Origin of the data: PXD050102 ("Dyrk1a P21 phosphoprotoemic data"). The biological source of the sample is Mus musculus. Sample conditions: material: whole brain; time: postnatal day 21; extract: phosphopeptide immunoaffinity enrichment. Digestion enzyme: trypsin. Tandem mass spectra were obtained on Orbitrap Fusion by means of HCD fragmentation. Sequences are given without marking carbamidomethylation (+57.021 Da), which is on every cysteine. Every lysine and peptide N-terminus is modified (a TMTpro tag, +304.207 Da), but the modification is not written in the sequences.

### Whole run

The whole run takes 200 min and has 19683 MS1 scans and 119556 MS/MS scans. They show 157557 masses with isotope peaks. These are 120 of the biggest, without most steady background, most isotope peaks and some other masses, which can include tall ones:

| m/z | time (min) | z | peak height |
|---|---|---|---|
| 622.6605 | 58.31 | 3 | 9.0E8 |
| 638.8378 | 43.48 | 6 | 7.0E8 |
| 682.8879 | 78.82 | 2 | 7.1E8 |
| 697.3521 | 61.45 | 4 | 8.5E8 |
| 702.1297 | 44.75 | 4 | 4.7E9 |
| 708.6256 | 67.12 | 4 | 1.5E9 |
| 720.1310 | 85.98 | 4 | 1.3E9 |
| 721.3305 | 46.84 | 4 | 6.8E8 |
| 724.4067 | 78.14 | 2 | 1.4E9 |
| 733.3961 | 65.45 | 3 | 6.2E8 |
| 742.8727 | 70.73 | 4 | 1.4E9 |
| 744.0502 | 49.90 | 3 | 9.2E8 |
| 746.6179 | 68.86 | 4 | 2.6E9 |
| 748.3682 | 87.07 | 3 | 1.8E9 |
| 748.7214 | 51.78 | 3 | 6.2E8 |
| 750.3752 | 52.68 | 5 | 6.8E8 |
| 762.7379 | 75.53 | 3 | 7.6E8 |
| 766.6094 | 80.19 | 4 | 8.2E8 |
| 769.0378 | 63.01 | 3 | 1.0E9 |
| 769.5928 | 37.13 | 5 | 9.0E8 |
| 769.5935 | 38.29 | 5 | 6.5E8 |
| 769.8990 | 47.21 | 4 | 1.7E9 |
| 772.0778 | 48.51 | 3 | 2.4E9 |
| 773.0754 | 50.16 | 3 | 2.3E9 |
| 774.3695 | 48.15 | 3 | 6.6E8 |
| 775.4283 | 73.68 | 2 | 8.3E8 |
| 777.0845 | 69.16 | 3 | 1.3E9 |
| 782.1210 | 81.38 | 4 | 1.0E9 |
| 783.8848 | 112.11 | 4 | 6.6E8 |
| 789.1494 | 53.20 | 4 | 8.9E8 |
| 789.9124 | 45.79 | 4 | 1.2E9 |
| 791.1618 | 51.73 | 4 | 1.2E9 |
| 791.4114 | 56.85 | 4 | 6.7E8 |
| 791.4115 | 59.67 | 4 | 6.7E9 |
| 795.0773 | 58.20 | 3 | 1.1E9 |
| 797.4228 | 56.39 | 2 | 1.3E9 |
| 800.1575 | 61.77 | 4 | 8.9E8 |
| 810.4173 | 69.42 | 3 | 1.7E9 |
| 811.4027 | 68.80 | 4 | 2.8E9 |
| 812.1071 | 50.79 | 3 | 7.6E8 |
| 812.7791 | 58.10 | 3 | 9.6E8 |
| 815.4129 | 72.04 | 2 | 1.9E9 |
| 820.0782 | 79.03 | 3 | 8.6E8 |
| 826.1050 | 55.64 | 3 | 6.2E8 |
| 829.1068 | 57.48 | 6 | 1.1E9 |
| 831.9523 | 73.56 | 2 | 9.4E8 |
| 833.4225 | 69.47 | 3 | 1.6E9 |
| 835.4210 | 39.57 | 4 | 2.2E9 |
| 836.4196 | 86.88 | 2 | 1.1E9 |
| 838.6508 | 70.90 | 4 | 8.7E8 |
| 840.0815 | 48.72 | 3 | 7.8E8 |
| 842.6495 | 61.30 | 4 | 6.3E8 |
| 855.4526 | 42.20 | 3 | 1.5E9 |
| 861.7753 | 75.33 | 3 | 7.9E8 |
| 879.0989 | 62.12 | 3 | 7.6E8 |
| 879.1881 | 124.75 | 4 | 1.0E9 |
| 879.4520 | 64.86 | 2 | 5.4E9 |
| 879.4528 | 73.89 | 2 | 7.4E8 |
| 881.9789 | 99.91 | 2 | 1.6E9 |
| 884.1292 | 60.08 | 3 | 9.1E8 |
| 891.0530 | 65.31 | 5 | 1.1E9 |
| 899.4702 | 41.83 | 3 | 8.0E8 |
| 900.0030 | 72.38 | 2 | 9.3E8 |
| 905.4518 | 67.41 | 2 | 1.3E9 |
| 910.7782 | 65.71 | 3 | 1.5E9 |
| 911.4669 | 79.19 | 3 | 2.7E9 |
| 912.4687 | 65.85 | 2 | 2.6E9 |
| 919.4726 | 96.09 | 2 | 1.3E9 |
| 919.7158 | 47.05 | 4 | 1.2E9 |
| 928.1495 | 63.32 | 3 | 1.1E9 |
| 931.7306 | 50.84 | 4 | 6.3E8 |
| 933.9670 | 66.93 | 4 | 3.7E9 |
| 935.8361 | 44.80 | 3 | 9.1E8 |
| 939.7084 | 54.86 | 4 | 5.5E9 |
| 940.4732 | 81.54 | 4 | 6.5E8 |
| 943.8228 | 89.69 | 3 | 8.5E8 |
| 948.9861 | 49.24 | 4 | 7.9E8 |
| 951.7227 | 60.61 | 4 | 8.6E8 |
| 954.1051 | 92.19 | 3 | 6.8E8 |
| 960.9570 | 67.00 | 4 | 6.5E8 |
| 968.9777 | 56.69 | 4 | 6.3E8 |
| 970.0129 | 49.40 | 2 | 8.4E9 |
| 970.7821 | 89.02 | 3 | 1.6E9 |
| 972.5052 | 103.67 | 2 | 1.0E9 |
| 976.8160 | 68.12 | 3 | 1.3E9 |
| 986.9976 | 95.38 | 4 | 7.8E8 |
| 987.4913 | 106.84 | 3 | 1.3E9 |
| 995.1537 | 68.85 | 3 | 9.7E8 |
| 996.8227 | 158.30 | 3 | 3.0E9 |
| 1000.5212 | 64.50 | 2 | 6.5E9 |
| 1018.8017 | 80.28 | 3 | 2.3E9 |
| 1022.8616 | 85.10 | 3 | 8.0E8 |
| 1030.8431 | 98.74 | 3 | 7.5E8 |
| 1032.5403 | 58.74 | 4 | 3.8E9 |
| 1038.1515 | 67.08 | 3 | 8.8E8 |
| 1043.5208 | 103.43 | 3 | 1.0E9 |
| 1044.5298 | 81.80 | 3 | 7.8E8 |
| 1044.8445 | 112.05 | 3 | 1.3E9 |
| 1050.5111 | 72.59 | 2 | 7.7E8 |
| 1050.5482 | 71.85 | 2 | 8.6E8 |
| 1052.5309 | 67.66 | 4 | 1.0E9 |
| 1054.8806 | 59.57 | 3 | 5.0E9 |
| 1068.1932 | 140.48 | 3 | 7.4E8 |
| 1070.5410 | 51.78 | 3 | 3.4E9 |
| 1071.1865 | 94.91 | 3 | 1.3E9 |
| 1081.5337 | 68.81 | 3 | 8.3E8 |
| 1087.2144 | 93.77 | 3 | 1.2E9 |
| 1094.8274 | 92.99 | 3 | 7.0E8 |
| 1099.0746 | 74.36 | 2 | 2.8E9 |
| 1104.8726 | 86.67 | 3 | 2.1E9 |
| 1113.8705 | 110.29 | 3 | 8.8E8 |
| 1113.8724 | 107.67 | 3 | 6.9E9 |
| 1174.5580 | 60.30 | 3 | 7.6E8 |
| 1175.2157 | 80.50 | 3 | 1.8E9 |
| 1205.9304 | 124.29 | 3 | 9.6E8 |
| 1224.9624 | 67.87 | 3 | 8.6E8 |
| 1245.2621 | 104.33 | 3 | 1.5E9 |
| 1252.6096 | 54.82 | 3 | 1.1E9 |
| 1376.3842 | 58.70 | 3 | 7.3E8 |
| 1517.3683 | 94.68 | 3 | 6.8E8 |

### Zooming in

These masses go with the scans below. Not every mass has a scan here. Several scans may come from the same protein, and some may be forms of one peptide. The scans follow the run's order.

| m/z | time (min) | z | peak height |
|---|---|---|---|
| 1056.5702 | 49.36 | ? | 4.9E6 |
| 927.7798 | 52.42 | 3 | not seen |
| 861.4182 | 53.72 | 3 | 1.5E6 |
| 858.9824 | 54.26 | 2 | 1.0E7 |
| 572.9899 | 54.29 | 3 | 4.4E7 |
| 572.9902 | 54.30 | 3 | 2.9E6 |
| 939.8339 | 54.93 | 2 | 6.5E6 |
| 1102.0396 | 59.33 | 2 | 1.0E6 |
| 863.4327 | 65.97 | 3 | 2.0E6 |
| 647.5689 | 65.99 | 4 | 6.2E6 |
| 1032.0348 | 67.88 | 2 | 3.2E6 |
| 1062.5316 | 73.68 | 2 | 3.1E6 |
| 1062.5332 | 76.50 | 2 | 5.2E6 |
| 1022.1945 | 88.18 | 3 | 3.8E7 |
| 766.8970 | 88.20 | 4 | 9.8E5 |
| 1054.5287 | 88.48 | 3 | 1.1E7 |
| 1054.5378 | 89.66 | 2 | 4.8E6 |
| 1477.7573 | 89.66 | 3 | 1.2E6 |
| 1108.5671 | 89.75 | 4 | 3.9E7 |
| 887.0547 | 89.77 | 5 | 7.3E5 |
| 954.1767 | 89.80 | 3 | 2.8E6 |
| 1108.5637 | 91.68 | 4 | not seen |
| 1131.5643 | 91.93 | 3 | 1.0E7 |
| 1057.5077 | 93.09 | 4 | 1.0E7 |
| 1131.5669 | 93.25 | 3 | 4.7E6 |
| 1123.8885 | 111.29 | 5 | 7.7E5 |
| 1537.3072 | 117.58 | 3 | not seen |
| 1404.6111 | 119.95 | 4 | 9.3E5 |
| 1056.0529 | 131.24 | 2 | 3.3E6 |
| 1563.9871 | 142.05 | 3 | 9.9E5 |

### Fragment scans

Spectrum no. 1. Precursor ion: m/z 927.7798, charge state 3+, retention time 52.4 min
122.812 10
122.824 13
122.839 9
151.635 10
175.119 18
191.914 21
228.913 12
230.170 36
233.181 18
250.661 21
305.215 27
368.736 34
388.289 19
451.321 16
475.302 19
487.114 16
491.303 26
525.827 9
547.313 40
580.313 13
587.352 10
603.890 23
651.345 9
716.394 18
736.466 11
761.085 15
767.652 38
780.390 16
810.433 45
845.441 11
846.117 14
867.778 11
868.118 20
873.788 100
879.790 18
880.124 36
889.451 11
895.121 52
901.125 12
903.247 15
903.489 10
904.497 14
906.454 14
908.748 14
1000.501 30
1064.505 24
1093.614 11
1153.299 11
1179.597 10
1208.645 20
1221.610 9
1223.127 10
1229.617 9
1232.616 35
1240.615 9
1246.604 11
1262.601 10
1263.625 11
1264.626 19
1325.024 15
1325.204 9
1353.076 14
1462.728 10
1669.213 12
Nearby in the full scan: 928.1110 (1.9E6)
Ranked matches:
#1 M[+15.9949]QAES[+79.9663]QSPTNVDLEDKER (65%)
#2 M[+15.9949]QAESQS[+79.9663]PTNVDLEDKER (35%)
Same sequence; the site is what is uncertain.
Annotated peaks for the first candidate: y1 175.12, y3 736.47, y3(2+) 368.74, y6 1093.61, y6(2+) 547.31, y7 1208.65, y11(2+) 810.43, b2 580.31, b3 651.35, b4 780.39, y12-17(2+) 845.44, b3-64 587.35, b4-64 716.39, b7-98 1064.51, b9-98 1262.60, precursor-98(3+) 895.12, precursor-64(3+) 906.45, whole tag 305.22

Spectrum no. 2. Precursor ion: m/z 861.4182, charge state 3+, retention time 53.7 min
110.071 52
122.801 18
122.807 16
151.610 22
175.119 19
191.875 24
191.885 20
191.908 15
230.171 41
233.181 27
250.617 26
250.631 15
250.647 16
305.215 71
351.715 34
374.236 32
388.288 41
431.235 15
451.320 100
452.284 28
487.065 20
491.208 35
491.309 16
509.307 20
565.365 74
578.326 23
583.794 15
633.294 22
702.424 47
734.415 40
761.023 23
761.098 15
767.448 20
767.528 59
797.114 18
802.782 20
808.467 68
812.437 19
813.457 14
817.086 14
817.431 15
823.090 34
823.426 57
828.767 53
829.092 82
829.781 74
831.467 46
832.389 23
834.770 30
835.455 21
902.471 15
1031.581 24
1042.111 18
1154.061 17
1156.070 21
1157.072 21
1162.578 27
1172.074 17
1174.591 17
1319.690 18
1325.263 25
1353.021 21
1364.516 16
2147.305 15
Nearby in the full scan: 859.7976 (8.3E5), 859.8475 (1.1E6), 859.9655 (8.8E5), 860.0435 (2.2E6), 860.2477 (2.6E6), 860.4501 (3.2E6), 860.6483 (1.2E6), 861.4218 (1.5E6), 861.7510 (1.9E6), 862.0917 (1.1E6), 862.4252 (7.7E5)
Ranked matches:
#1 FGS[+79.9663]GVTSNENSSTVEHNK (99%)
Annotated peaks: y1 451.32, y2 565.37, y3 702.42, y3(2+) 351.72, y4 831.47, y6 1031.58, y9 1319.69, b1 452.28, b2 509.31, b5 832.39, y4-18 813.46, b3-98 578.33, b5-98 734.42, precursor-98(3+) 828.77, imm H 110.07, whole tag 305.22

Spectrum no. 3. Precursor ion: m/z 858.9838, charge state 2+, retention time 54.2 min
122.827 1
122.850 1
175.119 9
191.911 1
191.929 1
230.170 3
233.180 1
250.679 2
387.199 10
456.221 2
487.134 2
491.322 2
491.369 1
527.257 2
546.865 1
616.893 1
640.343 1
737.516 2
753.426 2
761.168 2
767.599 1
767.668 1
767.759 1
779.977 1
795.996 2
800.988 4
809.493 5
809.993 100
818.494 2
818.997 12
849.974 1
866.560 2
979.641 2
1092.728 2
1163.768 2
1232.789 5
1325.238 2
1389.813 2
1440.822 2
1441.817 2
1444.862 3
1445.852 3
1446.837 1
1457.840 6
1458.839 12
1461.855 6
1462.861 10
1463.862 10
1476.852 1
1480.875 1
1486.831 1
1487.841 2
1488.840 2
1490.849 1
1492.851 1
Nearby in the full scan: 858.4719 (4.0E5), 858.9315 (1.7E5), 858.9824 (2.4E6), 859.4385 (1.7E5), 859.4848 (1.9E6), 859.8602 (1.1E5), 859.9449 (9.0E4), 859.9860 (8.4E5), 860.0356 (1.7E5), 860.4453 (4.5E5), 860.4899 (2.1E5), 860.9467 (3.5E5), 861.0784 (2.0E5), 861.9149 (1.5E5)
Ranked matches:
#1 KEILAS[+79.9663]PDR (99%)
Annotated peaks: y1 175.12, y3 387.20, b1 737.52, b2 866.56, b3 979.64, b4 1092.73, b4(2+) 546.87, b5 1163.77, y4-98 456.22, y5-98 527.26, y6-98 640.34, y7-98 753.43, b6-98 1232.79, b6-98(2+) 616.89, b8-98 1444.86, precursor-98(2+) 809.99, precursor-18(2+) 849.97

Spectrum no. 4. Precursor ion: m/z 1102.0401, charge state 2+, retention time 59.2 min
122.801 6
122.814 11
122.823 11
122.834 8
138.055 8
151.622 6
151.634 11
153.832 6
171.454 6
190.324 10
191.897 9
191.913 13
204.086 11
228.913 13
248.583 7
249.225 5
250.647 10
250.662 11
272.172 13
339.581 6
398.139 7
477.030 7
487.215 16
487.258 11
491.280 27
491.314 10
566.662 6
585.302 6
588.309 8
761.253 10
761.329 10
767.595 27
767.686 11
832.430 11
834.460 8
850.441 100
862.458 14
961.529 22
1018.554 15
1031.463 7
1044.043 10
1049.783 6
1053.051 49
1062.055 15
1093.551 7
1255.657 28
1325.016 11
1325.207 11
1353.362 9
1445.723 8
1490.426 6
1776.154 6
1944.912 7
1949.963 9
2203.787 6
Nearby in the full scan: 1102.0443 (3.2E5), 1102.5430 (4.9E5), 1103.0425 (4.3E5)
Ranked matches:
#1 GEGVSQVGPGT[+79.9663]PPAPESPR (90%)
Annotated peaks: y2 272.17, y5 585.30, y8 850.44, y9 1031.46, b2 491.28, b6 862.46, b7 961.53, b8 1018.55, y8-18 832.43, b11-98 1255.66, a6 834.46, precursor-98(2+) 1053.05

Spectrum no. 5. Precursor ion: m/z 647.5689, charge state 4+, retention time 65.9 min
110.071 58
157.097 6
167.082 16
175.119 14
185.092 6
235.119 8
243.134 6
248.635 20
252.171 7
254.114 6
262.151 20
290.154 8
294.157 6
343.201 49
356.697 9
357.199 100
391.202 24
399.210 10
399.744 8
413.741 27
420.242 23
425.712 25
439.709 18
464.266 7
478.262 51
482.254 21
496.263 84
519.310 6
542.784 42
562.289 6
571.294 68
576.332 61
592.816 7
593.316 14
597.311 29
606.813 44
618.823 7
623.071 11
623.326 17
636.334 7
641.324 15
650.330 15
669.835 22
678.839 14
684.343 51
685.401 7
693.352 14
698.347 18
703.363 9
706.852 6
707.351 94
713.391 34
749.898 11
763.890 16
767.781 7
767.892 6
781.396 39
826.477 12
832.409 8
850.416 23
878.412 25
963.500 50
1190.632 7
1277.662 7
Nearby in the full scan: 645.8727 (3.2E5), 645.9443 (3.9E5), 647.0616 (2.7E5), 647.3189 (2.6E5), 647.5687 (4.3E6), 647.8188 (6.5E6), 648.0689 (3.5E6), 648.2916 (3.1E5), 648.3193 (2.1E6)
Ranked matches:
#1 DVGHLEEGASGGLLS[+79.9663]PSTPHSR (99%)
Annotated peaks: y1 175.12, y2 262.15, y3 399.21, y4 496.26, y4(2+) 248.64, y5 597.31, y6 684.34, y7 781.40, y7(2+) 391.20, b1 420.24, b2 519.31, b3 576.33, b4 713.39, b4(2+) 357.20, b5 826.48, b5(2+) 413.74, b6(2+) 478.26, b7(2+) 542.78, b8(2+) 571.29, b9(2+) 606.81, b10(2+) 650.33, b11(2+) 678.84, b12(2+) 707.35, b13(2+) 763.89, y5-18(2+) 290.15, y8-98 850.42, y8-98(2+) 425.71, y9-98 963.50, y9-98(2+) 482.25, y12-98 1190.63, y13-98 1277.66, y15-98(2+) 703.36, y16-98(2+) 767.89, y17-98(2+) 832.41, b8-18(2+) 562.29, b10-18(2+) 641.32, b11-18(2+) 669.84, b12-18(2+) 698.35, precursor-98(4+) 623.07, int(VG) 157.10, int(PS-18) 167.08, int(PS) 185.09, int(PH) 235.12, int(LE) 243.13, int(VGH) 294.16, imm H 110.07, precursor-98(4+) iso1 623.33

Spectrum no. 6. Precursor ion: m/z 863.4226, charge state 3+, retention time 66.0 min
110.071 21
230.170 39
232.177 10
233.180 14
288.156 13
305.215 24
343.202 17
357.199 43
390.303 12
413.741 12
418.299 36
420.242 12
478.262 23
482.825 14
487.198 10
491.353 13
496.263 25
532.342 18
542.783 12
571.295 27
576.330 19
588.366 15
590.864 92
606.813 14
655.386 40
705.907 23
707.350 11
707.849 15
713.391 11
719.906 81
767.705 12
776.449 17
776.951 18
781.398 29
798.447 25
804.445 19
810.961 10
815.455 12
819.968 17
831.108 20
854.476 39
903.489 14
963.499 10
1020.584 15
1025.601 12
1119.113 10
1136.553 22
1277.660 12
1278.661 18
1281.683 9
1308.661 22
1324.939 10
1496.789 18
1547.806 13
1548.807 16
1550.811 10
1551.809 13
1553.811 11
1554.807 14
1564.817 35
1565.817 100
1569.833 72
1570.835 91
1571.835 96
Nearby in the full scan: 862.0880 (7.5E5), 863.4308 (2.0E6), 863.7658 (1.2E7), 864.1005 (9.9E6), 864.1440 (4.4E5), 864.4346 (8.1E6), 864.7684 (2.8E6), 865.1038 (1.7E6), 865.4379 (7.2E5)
Ranked matches:
#1 DVGHLEEGASGGLLS[+79.9663]PSTPHSR selected as M+1 (95%)
Annotated peaks: y4 496.26, y7 781.40, b1 420.24, b3 576.33, b4 713.39, b4(2+) 357.20, b5(2+) 413.74, b6(2+) 478.26, b7(2+) 542.78, b8(2+) 571.30, b9(2+) 606.81, b12(2+) 707.35, y9-98 963.50, y13-98 1277.66, imm H 110.07, whole tag 305.22, b12(2+) iso1 707.85, y13-98 iso1 1278.66

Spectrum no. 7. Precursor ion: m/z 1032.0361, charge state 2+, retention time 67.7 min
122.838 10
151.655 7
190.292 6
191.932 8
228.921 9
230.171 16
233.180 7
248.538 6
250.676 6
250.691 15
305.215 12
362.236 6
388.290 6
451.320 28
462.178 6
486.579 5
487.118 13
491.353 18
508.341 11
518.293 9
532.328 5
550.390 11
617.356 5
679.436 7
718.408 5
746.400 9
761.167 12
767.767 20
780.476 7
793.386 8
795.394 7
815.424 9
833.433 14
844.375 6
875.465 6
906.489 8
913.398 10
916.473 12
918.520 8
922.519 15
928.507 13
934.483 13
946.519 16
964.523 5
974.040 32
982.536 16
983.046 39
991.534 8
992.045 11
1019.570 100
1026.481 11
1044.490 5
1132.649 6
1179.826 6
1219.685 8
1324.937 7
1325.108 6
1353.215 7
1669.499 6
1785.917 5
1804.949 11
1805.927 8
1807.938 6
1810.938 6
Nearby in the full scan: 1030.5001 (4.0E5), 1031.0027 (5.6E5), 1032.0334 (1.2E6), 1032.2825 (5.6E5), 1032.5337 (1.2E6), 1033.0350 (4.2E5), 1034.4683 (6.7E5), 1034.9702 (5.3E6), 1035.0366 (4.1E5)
Ranked matches:
#1 GSS[+79.9663]VESLPPTSEGK (70%)
#2 GS[+79.9663]SVESLPPTSEGK (30%)
Same sequence; the site is what is uncertain.
Annotated peaks for the first candidate: y1 451.32, y2 508.34, y6 922.52, y7 1019.57, y8 1132.65, y9 1219.69, b1 362.24, b5 844.38, b7 1044.49, b3-98 518.29, b4-98 617.36, b5-98 746.40, b6-98 833.43, b6-18 913.40, b7-98 946.52, b7-18 1026.48, precursor-98(2+) 983.05, whole tag 305.22

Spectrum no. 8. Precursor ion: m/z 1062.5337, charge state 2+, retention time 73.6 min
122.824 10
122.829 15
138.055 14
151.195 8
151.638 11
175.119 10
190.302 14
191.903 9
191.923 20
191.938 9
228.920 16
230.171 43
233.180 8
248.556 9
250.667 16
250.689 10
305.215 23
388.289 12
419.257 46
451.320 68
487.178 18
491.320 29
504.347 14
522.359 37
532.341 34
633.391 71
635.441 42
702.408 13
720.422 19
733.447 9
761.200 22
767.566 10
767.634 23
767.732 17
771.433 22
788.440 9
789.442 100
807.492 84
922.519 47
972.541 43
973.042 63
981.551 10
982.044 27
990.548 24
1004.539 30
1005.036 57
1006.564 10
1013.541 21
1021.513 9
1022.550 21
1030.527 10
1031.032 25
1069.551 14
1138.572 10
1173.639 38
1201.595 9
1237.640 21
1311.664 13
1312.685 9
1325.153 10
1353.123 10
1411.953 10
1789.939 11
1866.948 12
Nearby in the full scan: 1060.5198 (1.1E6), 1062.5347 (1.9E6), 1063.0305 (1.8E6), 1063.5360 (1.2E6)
Ranked matches:
#1 NLTSS[+79.9663]PAM[+15.9949]N[+0.9840]GDLAK (90%)
Annotated peaks: y1 451.32, y2 522.36, y3 635.44, y5 807.49, y6 922.52, y7 1069.55, y9 1237.64, b1 419.26, b2 532.34, b3 633.39, b4 720.42, y4-17 733.45, y9-64 1173.64, b4-18 702.41, b5-98 789.44, a2 504.35, precursor-98(2+) 1013.54, precursor-64(2+) 1030.53, whole tag 305.22

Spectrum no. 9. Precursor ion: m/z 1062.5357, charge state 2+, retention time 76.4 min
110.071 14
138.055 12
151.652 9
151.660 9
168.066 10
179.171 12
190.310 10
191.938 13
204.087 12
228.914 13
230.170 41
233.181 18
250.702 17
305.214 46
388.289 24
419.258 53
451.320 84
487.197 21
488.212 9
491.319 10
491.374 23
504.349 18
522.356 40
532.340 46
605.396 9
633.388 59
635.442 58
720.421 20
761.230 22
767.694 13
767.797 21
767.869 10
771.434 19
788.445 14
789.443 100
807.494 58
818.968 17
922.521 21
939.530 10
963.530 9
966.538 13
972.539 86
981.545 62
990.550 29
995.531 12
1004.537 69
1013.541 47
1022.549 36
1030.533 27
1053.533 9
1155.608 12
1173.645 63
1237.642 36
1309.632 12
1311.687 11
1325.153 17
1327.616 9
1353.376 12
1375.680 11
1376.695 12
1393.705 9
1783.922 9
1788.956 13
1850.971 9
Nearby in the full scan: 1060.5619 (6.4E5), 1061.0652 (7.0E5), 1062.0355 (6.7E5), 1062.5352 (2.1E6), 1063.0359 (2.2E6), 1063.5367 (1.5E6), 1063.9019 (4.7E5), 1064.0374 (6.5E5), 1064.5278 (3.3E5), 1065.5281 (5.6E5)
Same precursor as scan 8, but 3 min later. Shared peaks include that scan's b3, b4, y1, y2, y3, y5, y6 and y9.
Ranked matches:
#1 NLTSS[+79.9663]PAM[+15.9949]N[+0.9840]GDLAK (90%)
Annotated peaks: y1 451.32, y2 522.36, y3 635.44, y5 807.49, y6 922.52, y9 1237.64, b1 419.26, b2 532.34, b3 633.39, b4 720.42, y9-64 1173.65, y11-98 1393.71, b5-98 789.44, a2 504.35, a3 605.40, precursor-98(2+) 1013.54, precursor-64(2+) 1030.53, precursor-18(2+) 1053.53, whole tag 305.21

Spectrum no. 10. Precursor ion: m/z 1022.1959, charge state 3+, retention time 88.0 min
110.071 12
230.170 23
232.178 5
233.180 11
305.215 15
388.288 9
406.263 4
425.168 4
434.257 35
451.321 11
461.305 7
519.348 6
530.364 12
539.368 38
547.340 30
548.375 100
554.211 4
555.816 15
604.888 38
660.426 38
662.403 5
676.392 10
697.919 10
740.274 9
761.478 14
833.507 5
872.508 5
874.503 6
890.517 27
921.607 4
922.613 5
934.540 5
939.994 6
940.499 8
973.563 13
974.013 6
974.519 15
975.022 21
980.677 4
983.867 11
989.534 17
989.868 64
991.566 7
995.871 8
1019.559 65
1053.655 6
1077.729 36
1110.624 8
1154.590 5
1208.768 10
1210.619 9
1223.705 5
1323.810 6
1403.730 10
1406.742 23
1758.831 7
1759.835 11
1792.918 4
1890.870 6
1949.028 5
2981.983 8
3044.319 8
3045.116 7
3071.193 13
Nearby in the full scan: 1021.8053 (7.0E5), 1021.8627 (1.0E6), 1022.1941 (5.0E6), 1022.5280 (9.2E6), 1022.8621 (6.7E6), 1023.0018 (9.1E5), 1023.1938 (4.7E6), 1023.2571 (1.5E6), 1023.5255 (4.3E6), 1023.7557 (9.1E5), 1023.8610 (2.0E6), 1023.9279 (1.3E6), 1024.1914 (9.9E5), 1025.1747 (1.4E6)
Ranked matches:
#1 EIITEEPS[+79.9663]EEEADMPKPK (99%)
Annotated peaks: y1 451.32, y2 548.38, y3 980.68, y4 1077.73, y4(2+) 539.37, y5 1208.77, y5(2+) 604.89, y6(2+) 662.40, y7(2+) 697.92, b1 434.26, b2 547.34, b3 660.43, b4 761.48, b5 890.52, b6 1019.56, y2-18 530.36, y12-98(2+) 974.52, b5-18 872.51, b13-98 1758.83, a1 406.26, a2 519.35, a6 991.57, precursor-98(3+) 989.53, whole tag 305.22, y12-98(2+) iso1 975.02, b13-98 iso1 1759.84

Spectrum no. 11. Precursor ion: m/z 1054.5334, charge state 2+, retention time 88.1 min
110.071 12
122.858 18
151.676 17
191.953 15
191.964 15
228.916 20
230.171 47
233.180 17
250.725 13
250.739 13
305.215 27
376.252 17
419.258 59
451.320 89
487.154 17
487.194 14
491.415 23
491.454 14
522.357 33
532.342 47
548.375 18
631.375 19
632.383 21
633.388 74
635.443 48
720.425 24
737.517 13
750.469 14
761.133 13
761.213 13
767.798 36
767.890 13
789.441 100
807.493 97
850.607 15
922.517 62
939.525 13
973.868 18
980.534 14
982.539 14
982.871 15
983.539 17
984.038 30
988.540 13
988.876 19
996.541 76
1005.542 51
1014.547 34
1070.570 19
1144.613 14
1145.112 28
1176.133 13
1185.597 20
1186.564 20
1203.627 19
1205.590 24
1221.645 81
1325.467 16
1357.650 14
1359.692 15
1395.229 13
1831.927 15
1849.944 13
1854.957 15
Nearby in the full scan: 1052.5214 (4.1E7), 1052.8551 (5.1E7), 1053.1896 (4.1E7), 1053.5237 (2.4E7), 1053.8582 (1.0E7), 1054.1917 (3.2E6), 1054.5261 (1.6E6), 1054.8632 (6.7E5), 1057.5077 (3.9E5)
Compared with scan 8, this peptide measures about 16.00 Da lighter. Recurring here: that scan's b2, b3, b4, y1, y2, y3, y5 and y6. Moved by the same mass: scan 8's y9 to 1221.65.
Ranked matches:
#1 NLTSS[+79.9663]PAMN[+0.9840]GDLAK (90%)
Annotated peaks: y1 451.32, y2 522.36, y3 635.44, y4 750.47, y5 807.49, y6 922.52, y9 1221.65, b1 419.26, b2 532.34, b3 633.39, b4 720.43, b8 1186.56, y9-18 1203.63, b5-98 789.44, precursor-98(2+) 1005.54, whole tag 305.22

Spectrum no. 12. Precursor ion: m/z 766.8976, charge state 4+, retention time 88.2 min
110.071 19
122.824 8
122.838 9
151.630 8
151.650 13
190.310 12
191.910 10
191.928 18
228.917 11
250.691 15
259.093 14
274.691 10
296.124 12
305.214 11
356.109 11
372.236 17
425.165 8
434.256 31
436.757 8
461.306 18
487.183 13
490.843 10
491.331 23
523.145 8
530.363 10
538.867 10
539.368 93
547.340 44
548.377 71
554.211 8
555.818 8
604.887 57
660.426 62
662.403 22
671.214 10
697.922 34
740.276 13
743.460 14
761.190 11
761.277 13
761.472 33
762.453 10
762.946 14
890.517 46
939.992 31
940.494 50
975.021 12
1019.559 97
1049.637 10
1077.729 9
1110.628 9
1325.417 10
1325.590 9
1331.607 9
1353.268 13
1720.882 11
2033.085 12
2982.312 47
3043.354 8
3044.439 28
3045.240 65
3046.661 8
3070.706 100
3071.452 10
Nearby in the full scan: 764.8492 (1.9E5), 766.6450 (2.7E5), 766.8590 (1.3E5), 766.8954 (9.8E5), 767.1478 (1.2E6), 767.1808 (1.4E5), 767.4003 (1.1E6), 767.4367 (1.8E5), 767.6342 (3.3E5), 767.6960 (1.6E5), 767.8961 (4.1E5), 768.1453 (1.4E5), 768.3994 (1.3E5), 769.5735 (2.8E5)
Same neutral mass as scan 10, in a different charge state and at about the same time. Recurring here: scan 10's b5, b6, y2, y4, y4(2+), y5(2+), y6(2+) and y7(2+).
Ranked matches:
#1 EIITEEPS[+79.9663]EEEADMPKPK (99%)
Annotated peaks: y2 548.38, y2(2+) 274.69, y3(2+) 490.84, y4 1077.73, y4(2+) 539.37, y5(2+) 604.89, y6(2+) 662.40, y7(2+) 697.92, y8(2+) 762.45, b1 434.26, b2 547.34, b3 660.43, b4 761.47, b5 890.52, b6 1019.56, y2-18 530.36, b4-18 743.46, int(EE) 259.09, int(EEPS[+79.9663]) 523.15, whole tag 305.21

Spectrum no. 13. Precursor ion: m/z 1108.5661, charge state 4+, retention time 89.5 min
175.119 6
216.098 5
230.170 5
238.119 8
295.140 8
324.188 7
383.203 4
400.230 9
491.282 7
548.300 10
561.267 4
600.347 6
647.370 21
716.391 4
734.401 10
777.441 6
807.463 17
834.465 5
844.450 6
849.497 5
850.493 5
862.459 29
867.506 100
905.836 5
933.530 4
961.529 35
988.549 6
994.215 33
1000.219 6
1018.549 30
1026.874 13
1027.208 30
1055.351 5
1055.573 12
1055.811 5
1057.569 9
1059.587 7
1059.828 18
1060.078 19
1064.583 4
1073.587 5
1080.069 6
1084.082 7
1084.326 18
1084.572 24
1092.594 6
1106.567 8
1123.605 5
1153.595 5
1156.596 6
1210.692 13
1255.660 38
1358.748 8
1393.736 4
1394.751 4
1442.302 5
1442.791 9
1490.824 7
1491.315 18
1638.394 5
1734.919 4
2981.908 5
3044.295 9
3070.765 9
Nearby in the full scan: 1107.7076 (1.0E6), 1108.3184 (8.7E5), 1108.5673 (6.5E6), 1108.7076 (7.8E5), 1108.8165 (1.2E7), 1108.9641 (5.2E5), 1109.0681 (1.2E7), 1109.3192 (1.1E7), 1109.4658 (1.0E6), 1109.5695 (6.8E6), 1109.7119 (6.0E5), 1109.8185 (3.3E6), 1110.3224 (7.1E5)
Relative to scan 4, this peptide measures about 2228.17 Da heavier. Shared peaks include that scan's b2, b6, b7 and b8.
Ranked matches:
#1 GEGVSQVGPGT[+79.9663]PPAPES[+79.9663]PRKPISGVQGNDPGISLPQR (90%)
Annotated peaks: y1 175.12, y3 400.23, y5 600.35, y8 867.51, y11 1153.60, y17 1734.92, y20(2+) 1210.69, y20(3+) 807.46, y26(3+) 1026.87, b2 491.28, b3 548.30, b4 647.37, b5 734.40, b6 862.46, b7 961.53, b8 1018.55, y3-17 383.20, y8-18 849.50, y25-98(2+) 1442.30, y26-98(2+) 1490.82, b5-18 716.39, b6-18 844.45, b11-98 1255.66, a6 834.47, a7 933.53, int(SQ) 216.10, y26(3+) iso1 1027.21, y25-98(2+) iso1 1442.79, y26-98(2+) iso1 1491.32

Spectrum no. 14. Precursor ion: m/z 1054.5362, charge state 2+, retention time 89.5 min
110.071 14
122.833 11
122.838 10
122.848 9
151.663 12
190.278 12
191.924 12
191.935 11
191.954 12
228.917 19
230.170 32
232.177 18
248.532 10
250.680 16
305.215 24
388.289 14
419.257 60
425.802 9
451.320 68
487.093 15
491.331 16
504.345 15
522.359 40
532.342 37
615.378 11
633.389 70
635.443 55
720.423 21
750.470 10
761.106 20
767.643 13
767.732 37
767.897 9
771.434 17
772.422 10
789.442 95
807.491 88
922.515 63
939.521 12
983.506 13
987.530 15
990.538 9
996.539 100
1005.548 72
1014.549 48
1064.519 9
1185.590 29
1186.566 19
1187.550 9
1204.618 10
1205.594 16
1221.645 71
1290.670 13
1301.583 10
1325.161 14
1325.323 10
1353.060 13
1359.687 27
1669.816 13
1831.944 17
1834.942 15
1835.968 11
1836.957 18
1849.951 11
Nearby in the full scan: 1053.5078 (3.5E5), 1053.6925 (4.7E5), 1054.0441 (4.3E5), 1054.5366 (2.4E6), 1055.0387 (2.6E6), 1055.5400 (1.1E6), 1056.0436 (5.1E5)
Same precursor as scan 11. Shared peaks include that scan's b8, y1, y2, y3, y4, y5, y6 and y9.
Ranked matches:
#1 NLTSS[+79.9663]PAMN[+0.9840]GDLAK (90%)
Annotated peaks: y1 451.32, y2 522.36, y3 635.44, y4 750.47, y5 807.49, y6 922.52, y9 1221.65, b1 419.26, b2 532.34, b3 633.39, b4 720.42, b8 1186.57, b9 1301.58, y9-17 1204.62, y10-98 1290.67, b3-18 615.38, b5-98 789.44, a2 504.35, precursor-98(2+) 1005.55, whole tag 305.22

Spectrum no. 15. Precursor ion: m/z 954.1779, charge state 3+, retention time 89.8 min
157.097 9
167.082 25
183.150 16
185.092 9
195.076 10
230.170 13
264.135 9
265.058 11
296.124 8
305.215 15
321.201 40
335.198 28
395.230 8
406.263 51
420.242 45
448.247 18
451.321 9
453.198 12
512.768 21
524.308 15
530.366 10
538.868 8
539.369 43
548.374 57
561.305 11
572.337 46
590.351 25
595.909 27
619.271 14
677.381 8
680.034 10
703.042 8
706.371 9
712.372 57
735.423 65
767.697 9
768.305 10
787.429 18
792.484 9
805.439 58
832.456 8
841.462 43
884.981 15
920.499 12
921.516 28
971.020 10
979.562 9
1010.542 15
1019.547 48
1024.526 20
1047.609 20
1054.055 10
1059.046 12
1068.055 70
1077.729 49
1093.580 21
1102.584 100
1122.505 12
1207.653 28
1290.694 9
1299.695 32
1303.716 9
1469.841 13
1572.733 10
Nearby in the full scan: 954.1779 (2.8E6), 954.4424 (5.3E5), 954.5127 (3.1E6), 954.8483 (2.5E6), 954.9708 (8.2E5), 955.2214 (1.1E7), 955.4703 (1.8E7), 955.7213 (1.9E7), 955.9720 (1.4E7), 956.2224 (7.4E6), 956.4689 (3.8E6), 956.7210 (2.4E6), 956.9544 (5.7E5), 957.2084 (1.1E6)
Ranked matches:
#1 N[+0.9840]GLS[+79.9663]QPSEEEVDIPKPK (65%)
Annotated peaks: y1 451.32, y2 548.37, y4 1077.73, y4(2+) 539.37, y5(2+) 595.91, b1 420.24, b3 590.35, y2-18 530.37, y12-18(2+) 979.56, b3-18 572.34, b5-98 787.43, b12-98 1572.73, precursor-98(3+) 921.52, whole tag 305.22

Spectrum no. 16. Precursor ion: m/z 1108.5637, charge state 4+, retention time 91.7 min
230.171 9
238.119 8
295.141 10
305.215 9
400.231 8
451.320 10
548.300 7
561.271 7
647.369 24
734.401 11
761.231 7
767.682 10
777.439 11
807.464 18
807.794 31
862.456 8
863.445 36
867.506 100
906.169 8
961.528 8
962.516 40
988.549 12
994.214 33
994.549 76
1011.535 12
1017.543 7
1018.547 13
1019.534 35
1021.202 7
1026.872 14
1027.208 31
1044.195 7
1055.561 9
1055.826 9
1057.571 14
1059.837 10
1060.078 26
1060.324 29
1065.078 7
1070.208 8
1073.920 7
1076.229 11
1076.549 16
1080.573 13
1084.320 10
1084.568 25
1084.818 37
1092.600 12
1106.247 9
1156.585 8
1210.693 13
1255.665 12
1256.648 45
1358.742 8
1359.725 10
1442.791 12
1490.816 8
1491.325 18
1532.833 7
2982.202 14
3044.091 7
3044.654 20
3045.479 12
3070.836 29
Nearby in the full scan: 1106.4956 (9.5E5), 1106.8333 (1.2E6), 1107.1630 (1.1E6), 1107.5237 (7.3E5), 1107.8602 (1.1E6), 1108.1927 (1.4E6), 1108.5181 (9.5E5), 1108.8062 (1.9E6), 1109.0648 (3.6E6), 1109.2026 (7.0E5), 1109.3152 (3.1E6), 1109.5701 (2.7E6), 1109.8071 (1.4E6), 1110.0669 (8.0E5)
Same precursor as scan 13, but 2 min later. Shared peaks include scan 13's b6, b7, b8, y3, y8, y20(2+), y20(3+) and y26(3+).
Ranked matches:
#1 GEGVSQVGPGT[+79.9663]PPAPES[+79.9663]PRKPISGVQGNDPGISLPQR (85%)
Annotated peaks: y3 400.23, y8 867.51, y20(2+) 1210.69, y20(3+) 807.46, y26(3+) 1026.87, b3 548.30, b4 647.37, b5 734.40, b6 862.46, b7 961.53, b8 1018.55, y26-98(2+) 1490.82, b11-98 1255.67, whole tag 305.22, y20(3+) iso1 807.79, y26(3+) iso1 1027.21, y26-98(2+) iso1 1491.33

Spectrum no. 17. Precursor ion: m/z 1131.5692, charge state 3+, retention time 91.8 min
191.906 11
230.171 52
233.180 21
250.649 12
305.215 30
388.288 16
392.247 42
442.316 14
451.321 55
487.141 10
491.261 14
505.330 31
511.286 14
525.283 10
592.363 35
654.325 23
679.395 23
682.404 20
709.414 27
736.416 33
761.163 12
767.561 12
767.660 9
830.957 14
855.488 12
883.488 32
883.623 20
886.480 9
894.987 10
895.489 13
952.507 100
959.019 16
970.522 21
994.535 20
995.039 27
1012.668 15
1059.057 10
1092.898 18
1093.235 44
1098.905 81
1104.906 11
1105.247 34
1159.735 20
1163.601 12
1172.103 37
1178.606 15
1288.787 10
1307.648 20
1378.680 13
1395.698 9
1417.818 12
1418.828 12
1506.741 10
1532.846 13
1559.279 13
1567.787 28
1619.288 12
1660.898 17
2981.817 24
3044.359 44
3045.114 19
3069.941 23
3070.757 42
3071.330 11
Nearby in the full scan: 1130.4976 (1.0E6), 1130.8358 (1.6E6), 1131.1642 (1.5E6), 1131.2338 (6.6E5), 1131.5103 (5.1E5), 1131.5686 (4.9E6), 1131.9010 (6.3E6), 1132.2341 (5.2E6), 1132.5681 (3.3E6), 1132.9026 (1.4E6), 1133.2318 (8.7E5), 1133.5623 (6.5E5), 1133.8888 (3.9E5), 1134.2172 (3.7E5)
Ranked matches:
#1 SLSSGFS[+79.9663]PEEAQQQDEEFEKK (99%)
Annotated peaks: y1 451.32, y2 883.62, y2(2+) 442.32, y3 1012.67, y4 1159.74, y5 1288.79, y6 1417.82, y6(2+) 709.41, y7 1532.85, y8 1660.90, y8(2+) 830.96, y9(2+) 894.99, y10(2+) 959.02, y11(2+) 994.54, y12(2+) 1059.06, y14(2+) 1172.10, b1 392.25, b2 505.33, b3 592.36, b4 679.40, b5 736.42, b6 883.49, y9-17(2+) 886.48, y14-17(2+) 1163.60, y19-98(2+) 1395.70, b7-98 952.51, b9-98 1178.61, b10-98 1307.65, b11-98 1378.68, b12-98 1506.74, a6 855.49, precursor-98(3+) 1098.91, whole tag 305.22, y9(2+) iso1 895.49, y11(2+) iso1 995.04, y6 iso1 1418.83

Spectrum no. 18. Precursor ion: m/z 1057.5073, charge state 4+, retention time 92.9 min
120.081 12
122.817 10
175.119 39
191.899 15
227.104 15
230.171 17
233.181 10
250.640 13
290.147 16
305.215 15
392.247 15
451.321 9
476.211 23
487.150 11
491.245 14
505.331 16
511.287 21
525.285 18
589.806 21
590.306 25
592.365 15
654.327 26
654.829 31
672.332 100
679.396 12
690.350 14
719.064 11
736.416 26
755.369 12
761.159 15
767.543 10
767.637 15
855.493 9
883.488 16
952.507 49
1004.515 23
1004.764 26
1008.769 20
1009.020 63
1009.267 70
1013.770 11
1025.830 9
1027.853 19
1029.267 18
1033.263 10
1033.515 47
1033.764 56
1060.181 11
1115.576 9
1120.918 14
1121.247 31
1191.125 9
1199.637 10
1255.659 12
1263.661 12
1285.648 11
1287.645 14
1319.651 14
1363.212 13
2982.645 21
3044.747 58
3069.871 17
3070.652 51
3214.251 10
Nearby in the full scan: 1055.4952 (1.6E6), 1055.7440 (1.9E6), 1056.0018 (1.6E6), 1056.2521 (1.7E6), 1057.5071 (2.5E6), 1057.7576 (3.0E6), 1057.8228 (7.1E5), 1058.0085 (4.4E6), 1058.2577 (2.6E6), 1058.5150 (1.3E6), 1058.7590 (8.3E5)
Compared with scan 17, the neutral mass is about 834.31 Da heavier. Shared peaks include that scan's b1, b2, b3, b4, b5 and b6. Moved by the same mass: scan 17's y1 to 1285.65 (y8 here).
Ranked matches:
#1 SLSSGFS[+79.9663]PEEAQQQDEEFEKKT[+79.9663]PVGEDR (90%)
Annotated peaks: y1 175.12, y2 290.15, y4 476.21, y6 672.33, y8 1285.65, b1 392.25, b2 505.33, b3 592.37, b4 679.40, b5 736.42, b6 883.49, y6-18 654.33, y7-98 755.37, b7-98 952.51, a6 855.49, imm F 120.08, whole tag 305.22

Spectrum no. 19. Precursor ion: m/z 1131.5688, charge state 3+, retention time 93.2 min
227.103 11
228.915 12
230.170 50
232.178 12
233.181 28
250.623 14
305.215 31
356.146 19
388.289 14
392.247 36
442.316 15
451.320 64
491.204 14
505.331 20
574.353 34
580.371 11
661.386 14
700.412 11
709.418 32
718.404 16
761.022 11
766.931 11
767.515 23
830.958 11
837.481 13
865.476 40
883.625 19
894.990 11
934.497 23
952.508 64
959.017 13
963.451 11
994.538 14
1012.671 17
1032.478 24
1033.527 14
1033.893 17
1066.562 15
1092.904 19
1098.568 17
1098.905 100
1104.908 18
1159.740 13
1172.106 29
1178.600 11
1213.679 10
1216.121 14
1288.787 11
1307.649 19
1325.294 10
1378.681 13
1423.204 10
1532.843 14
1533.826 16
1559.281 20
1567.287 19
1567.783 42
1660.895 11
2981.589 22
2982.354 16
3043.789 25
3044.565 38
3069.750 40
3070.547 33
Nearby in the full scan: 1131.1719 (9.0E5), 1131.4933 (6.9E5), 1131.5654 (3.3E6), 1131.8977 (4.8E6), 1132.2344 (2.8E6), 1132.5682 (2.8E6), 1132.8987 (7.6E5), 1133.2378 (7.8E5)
Same precursor as scan 17. A modification may sit on another residue here, which would move the fragments between the two sites. Recurring here: that scan's y6(2+), y7, y8, y8(2+), y9(2+), y10(2+), y11(2+) and y14(2+).
Ranked matches:
#1 SLS[+79.9663]SGFSPEEAQQQDEEFEKK (65%)
#2 SLSS[+79.9663]GFSPEEAQQQDEEFEKK (30%)
Same sequence; the site is what is uncertain.
Annotated peaks for the first candidate: y1 451.32, y2 883.63, y2(2+) 442.32, y3 1012.67, y4 1159.74, y4(2+) 580.37, y5 1288.79, y6(2+) 709.42, y7 1532.84, y7(2+) 766.93, y8 1660.90, y8(2+) 830.96, y9(2+) 894.99, y10(2+) 959.02, y11(2+) 994.54, y14(2+) 1172.11, b1 392.25, b2 505.33, b6 963.45, y6-18(2+) 700.41, b3-98 574.35, b4-98 661.39, b5-98 718.40, b6-98 865.48, b7-98 952.51, b7-18 1032.48, b9-98 1178.60, b10-98 1307.65, b11-98 1378.68, precursor-98(3+) 1098.91, int(PE) 227.10, int(PEE) 356.15, whole tag 305.22

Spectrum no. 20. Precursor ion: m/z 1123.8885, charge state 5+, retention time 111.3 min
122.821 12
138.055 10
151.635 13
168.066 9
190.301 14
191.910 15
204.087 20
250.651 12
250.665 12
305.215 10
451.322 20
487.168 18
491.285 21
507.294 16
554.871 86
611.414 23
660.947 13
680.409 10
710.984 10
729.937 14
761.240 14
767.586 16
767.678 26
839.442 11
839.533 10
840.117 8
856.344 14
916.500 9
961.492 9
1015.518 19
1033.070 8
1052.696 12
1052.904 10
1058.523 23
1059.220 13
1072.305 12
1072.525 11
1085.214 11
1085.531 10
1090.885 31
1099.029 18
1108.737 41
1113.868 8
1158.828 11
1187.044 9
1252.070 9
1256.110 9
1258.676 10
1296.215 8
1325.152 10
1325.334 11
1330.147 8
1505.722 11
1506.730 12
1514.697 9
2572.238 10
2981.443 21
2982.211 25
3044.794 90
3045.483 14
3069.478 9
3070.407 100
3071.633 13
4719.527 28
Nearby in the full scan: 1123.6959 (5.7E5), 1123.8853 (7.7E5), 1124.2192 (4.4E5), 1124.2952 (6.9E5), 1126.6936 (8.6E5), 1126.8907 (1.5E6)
Ranked matches:
#1 MAPPPKEVEEDS[+79.9663]EDEEM[+15.9949]S[+79.9663]EDEDDS[+79.9663]S[+79.9663]GEEEVVIPQKK (75%)
Annotated peaks: y1 451.32, y4 1108.74, y4(2+) 554.87, y5(2+) 611.41, y6(2+) 660.95, y9(2+) 839.53, b2 507.29, b7(2+) 680.41, b8(2+) 729.94, b11(2+) 916.50, b13-98(2+) 1015.52, whole tag 305.22

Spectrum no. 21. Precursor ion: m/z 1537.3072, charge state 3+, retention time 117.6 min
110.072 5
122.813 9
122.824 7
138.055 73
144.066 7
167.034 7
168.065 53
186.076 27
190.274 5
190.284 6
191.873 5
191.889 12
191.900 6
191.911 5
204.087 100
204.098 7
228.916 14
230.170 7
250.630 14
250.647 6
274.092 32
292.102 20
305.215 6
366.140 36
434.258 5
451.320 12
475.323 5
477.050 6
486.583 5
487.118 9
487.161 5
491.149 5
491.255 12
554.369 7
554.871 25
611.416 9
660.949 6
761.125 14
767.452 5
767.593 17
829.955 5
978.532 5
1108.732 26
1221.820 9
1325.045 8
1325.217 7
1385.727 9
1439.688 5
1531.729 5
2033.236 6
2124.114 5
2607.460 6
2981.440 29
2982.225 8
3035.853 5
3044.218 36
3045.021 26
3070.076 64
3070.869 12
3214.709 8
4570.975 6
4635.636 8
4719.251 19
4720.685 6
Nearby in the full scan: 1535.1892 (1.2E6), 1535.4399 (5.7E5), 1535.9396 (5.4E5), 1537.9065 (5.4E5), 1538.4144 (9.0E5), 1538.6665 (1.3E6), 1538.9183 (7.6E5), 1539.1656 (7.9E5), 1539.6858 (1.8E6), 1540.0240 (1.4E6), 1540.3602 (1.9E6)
Ranked matches:
#1 EVEEDS[+79.9663]EDEEM[+15.9949]S[+79.9663]EDEDDS[+79.9663]SGEEEVVIPQKK (20%)
#2 EVEEDS[+79.9663]EDEEM[+15.9949]S[+79.9663]EDEDDSS[+79.9663]GEEEVVIPQKK (15%)
#3 EVEEDS[+79.9663]EDEEM[+15.9949]SEDEDDS[+79.9663]S[+79.9663]GEEEVVIPQKK (15%)
Same sequence; the site is what is uncertain.
Annotated peaks for the first candidate: y1 451.32, y4 1108.73, y4(2+) 554.87, y5 1221.82, y5(2+) 611.42, y6(2+) 660.95, b1 434.26, whole tag 305.22

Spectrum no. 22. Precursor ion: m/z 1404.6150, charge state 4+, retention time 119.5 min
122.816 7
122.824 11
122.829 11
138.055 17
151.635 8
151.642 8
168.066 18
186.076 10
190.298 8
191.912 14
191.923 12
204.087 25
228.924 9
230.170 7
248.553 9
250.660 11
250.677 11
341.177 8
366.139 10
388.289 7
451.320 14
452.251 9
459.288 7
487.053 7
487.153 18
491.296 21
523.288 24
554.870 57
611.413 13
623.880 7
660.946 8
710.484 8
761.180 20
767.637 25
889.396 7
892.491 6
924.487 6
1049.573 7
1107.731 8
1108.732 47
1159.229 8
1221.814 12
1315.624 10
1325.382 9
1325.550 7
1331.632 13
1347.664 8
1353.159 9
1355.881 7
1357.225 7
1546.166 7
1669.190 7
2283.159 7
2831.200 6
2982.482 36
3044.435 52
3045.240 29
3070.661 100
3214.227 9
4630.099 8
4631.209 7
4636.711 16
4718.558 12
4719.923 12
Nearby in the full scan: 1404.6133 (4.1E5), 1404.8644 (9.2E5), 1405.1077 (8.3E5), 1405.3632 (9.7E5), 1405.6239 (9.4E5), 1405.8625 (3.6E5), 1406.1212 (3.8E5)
Ranked matches:
#1 M[+15.9949]APPPKEVEEDS[+79.9663]EDEEMS[+79.9663]EDEDDS[+79.9663]S[+79.9663]GEEEVVIPQKK (70%)
Annotated peaks: y1 451.32, y4 1108.73, y4(2+) 554.87, y5 1221.81, y5(2+) 611.41, y6(2+) 660.95, y7(2+) 710.48, b1 452.25, b2 523.29, b6(2+) 623.88, b11(2+) 924.49, b2-64 459.29

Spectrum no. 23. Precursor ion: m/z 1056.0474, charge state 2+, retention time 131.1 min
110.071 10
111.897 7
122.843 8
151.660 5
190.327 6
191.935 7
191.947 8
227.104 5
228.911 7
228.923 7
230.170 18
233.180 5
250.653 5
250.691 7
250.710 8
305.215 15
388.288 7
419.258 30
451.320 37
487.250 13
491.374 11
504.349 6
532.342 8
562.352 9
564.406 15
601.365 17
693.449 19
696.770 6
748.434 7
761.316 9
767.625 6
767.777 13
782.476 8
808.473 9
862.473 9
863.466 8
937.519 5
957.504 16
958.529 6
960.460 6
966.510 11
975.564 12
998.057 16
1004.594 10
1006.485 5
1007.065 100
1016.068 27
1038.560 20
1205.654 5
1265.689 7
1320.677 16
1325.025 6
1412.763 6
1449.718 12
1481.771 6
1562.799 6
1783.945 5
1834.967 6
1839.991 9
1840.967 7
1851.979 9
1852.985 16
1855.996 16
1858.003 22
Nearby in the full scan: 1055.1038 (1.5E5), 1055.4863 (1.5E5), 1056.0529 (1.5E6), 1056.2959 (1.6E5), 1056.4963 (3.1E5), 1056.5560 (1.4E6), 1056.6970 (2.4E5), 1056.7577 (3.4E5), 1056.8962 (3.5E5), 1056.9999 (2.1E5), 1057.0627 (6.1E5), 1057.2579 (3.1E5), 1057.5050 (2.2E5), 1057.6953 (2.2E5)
Ranked matches:
#1 NLS[+79.9663]FNITEDELK (99%)
Annotated peaks: y1 451.32, y2 564.41, y3 693.45, y4 808.47, y5 937.52, y6 1038.56, y8 1265.69, y9 1412.76, b1 419.26, b2 532.34, b5 960.46, y10-98 1481.77, b3-98 601.37, b4-98 748.43, b5-98 862.47, b6-98 975.56, b8-98 1205.65, b9-98 1320.68, b10-98 1449.72, b11-98 1562.80, a2 504.35, precursor-98(2+) 1007.07, whole tag 305.22

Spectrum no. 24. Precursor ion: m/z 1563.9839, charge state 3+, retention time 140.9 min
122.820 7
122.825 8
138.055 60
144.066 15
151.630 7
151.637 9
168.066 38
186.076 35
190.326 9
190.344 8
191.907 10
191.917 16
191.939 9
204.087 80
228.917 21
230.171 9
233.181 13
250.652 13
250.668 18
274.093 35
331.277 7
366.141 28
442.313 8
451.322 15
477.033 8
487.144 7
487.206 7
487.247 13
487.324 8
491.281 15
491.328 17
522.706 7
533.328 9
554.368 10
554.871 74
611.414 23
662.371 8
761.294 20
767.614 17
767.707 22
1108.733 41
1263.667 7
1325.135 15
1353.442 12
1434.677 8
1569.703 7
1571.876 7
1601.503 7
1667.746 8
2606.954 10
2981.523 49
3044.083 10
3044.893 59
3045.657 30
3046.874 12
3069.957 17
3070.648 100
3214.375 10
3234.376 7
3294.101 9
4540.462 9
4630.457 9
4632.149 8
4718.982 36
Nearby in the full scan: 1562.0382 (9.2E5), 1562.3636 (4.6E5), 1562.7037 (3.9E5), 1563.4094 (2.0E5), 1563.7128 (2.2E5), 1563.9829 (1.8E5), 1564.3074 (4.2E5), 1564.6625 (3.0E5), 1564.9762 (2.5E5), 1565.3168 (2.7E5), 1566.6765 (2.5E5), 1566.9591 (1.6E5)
Ranked matches:
#1 EVEEDS[+79.9663]EDEEM[+15.9949]S[+79.9663]EDEDDS[+79.9663]S[+79.9663]GEEEVVIPQKK (50%)
Annotated peaks: y1 451.32, y2(2+) 442.31, y4 1108.73, y4(2+) 554.87, y5(2+) 611.41, b2 533.33, b3 662.37

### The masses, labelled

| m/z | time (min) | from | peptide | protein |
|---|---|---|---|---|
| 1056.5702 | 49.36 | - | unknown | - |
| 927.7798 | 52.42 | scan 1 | M[+15.9949]QAES[+79.9663]QSPTNVDLEDKER (site uncertain) | Tnks1bp1 |
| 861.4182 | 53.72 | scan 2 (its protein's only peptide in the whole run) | FGS[+79.9663]GVTSNENSSTVEHNK | Erich5 (rests on one peptide) |
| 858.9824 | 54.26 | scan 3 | KEILAS[+79.9663]PDR | Tnks1bp1 |
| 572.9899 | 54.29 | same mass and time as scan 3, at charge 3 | KEILAS[+79.9663]PDR | Tnks1bp1 |
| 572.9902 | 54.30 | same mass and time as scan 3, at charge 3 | KEILAS[+79.9663]PDR | Tnks1bp1 |
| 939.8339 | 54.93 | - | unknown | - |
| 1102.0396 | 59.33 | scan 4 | GEGVSQVGPGT[+79.9663]PPAPESPR | Tnks1bp1 |
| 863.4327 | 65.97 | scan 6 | DVGHLEEGASGGLLS[+79.9663]PSTPHSR selected as M+1 | Tnks1bp1 |
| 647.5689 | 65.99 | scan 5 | DVGHLEEGASGGLLS[+79.9663]PSTPHSR | Tnks1bp1 |
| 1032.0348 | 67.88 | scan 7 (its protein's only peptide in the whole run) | GSS[+79.9663]VESLPPTSEGK (site uncertain) | Map3k7 (rests on one peptide) |
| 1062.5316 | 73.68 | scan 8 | NLTSS[+79.9663]PAM[+15.9949]N[+0.9840]GDLAK | Tnks1bp1 |
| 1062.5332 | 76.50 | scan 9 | NLTSS[+79.9663]PAM[+15.9949]N[+0.9840]GDLAK | Tnks1bp1 |
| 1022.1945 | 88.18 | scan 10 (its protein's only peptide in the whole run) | EIITEEPS[+79.9663]EEEADMPKPK | Ddx21 (rests on one peptide) |
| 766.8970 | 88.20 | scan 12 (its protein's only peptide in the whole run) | EIITEEPS[+79.9663]EEEADMPKPK | Ddx21 (rests on one peptide) |
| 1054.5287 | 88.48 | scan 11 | NLTSS[+79.9663]PAMN[+0.9840]GDLAK | Tnks1bp1 |
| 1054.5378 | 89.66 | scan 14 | NLTSS[+79.9663]PAMN[+0.9840]GDLAK | Tnks1bp1 |
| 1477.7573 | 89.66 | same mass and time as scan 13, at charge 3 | GEGVSQVGPGT[+79.9663]PPAPES[+79.9663]PRKPISGVQGNDPGISLPQR | Tnks1bp1 |
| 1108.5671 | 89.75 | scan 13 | GEGVSQVGPGT[+79.9663]PPAPES[+79.9663]PRKPISGVQGNDPGISLPQR | Tnks1bp1 |
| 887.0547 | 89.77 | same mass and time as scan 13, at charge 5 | GEGVSQVGPGT[+79.9663]PPAPES[+79.9663]PRKPISGVQGNDPGISLPQR | Tnks1bp1 |
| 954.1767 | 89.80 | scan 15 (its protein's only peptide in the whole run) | N[+0.9840]GLS[+79.9663]QPSEEEVDIPKPK (uncertain) | Ddx21, if the peptide is right (rests on one peptide) |
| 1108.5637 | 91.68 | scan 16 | GEGVSQVGPGT[+79.9663]PPAPES[+79.9663]PRKPISGVQGNDPGISLPQR | Tnks1bp1 |
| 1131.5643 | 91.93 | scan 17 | SLSSGFS[+79.9663]PEEAQQQDEEFEKK | Tnks1bp1 |
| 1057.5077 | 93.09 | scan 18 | SLSSGFS[+79.9663]PEEAQQQDEEFEKKT[+79.9663]PVGEDR | Tnks1bp1 |
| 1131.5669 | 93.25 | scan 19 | SLS[+79.9663]SGFSPEEAQQQDEEFEKK (site uncertain) | Tnks1bp1 |
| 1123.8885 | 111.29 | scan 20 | MAPPPKEVEEDS[+79.9663]EDEEM[+15.9949]S[+79.9663]EDEDDS[+79.9663]S[+79.9663]GEEEVVIPQKK (uncertain) | Ncl, if the peptide is right |
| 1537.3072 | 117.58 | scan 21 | EVEEDS[+79.9663]EDEEM[+15.9949]S[+79.9663]EDEDDS[+79.9663]SGEEEVVIPQKK (only a guess) | Ncl, if the peptide is right |
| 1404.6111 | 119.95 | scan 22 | M[+15.9949]APPPKEVEEDS[+79.9663]EDEEMS[+79.9663]EDEDDS[+79.9663]S[+79.9663]GEEEVVIPQKK (uncertain) | Ncl, if the peptide is right |
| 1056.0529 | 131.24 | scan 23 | NLS[+79.9663]FNITEDELK | Ncl |
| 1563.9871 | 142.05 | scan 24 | EVEEDS[+79.9663]EDEEM[+15.9949]S[+79.9663]EDEDDS[+79.9663]S[+79.9663]GEEEVVIPQKK (only a guess) | Ncl, if the peptide is right |

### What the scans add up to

- Scans 1, 3, 4, 5, 6, 8, 9, 11, 13, 14, 16, 17, 18 and 19: 8 peptides of 182 kDa tankyrase-1-binding protein (Tnks1bp1, P58871). These scans cover residues 173-181, 243-256, 523-559, 974-1001, 1008-1029 and 1057-1074 of its 1720 residues.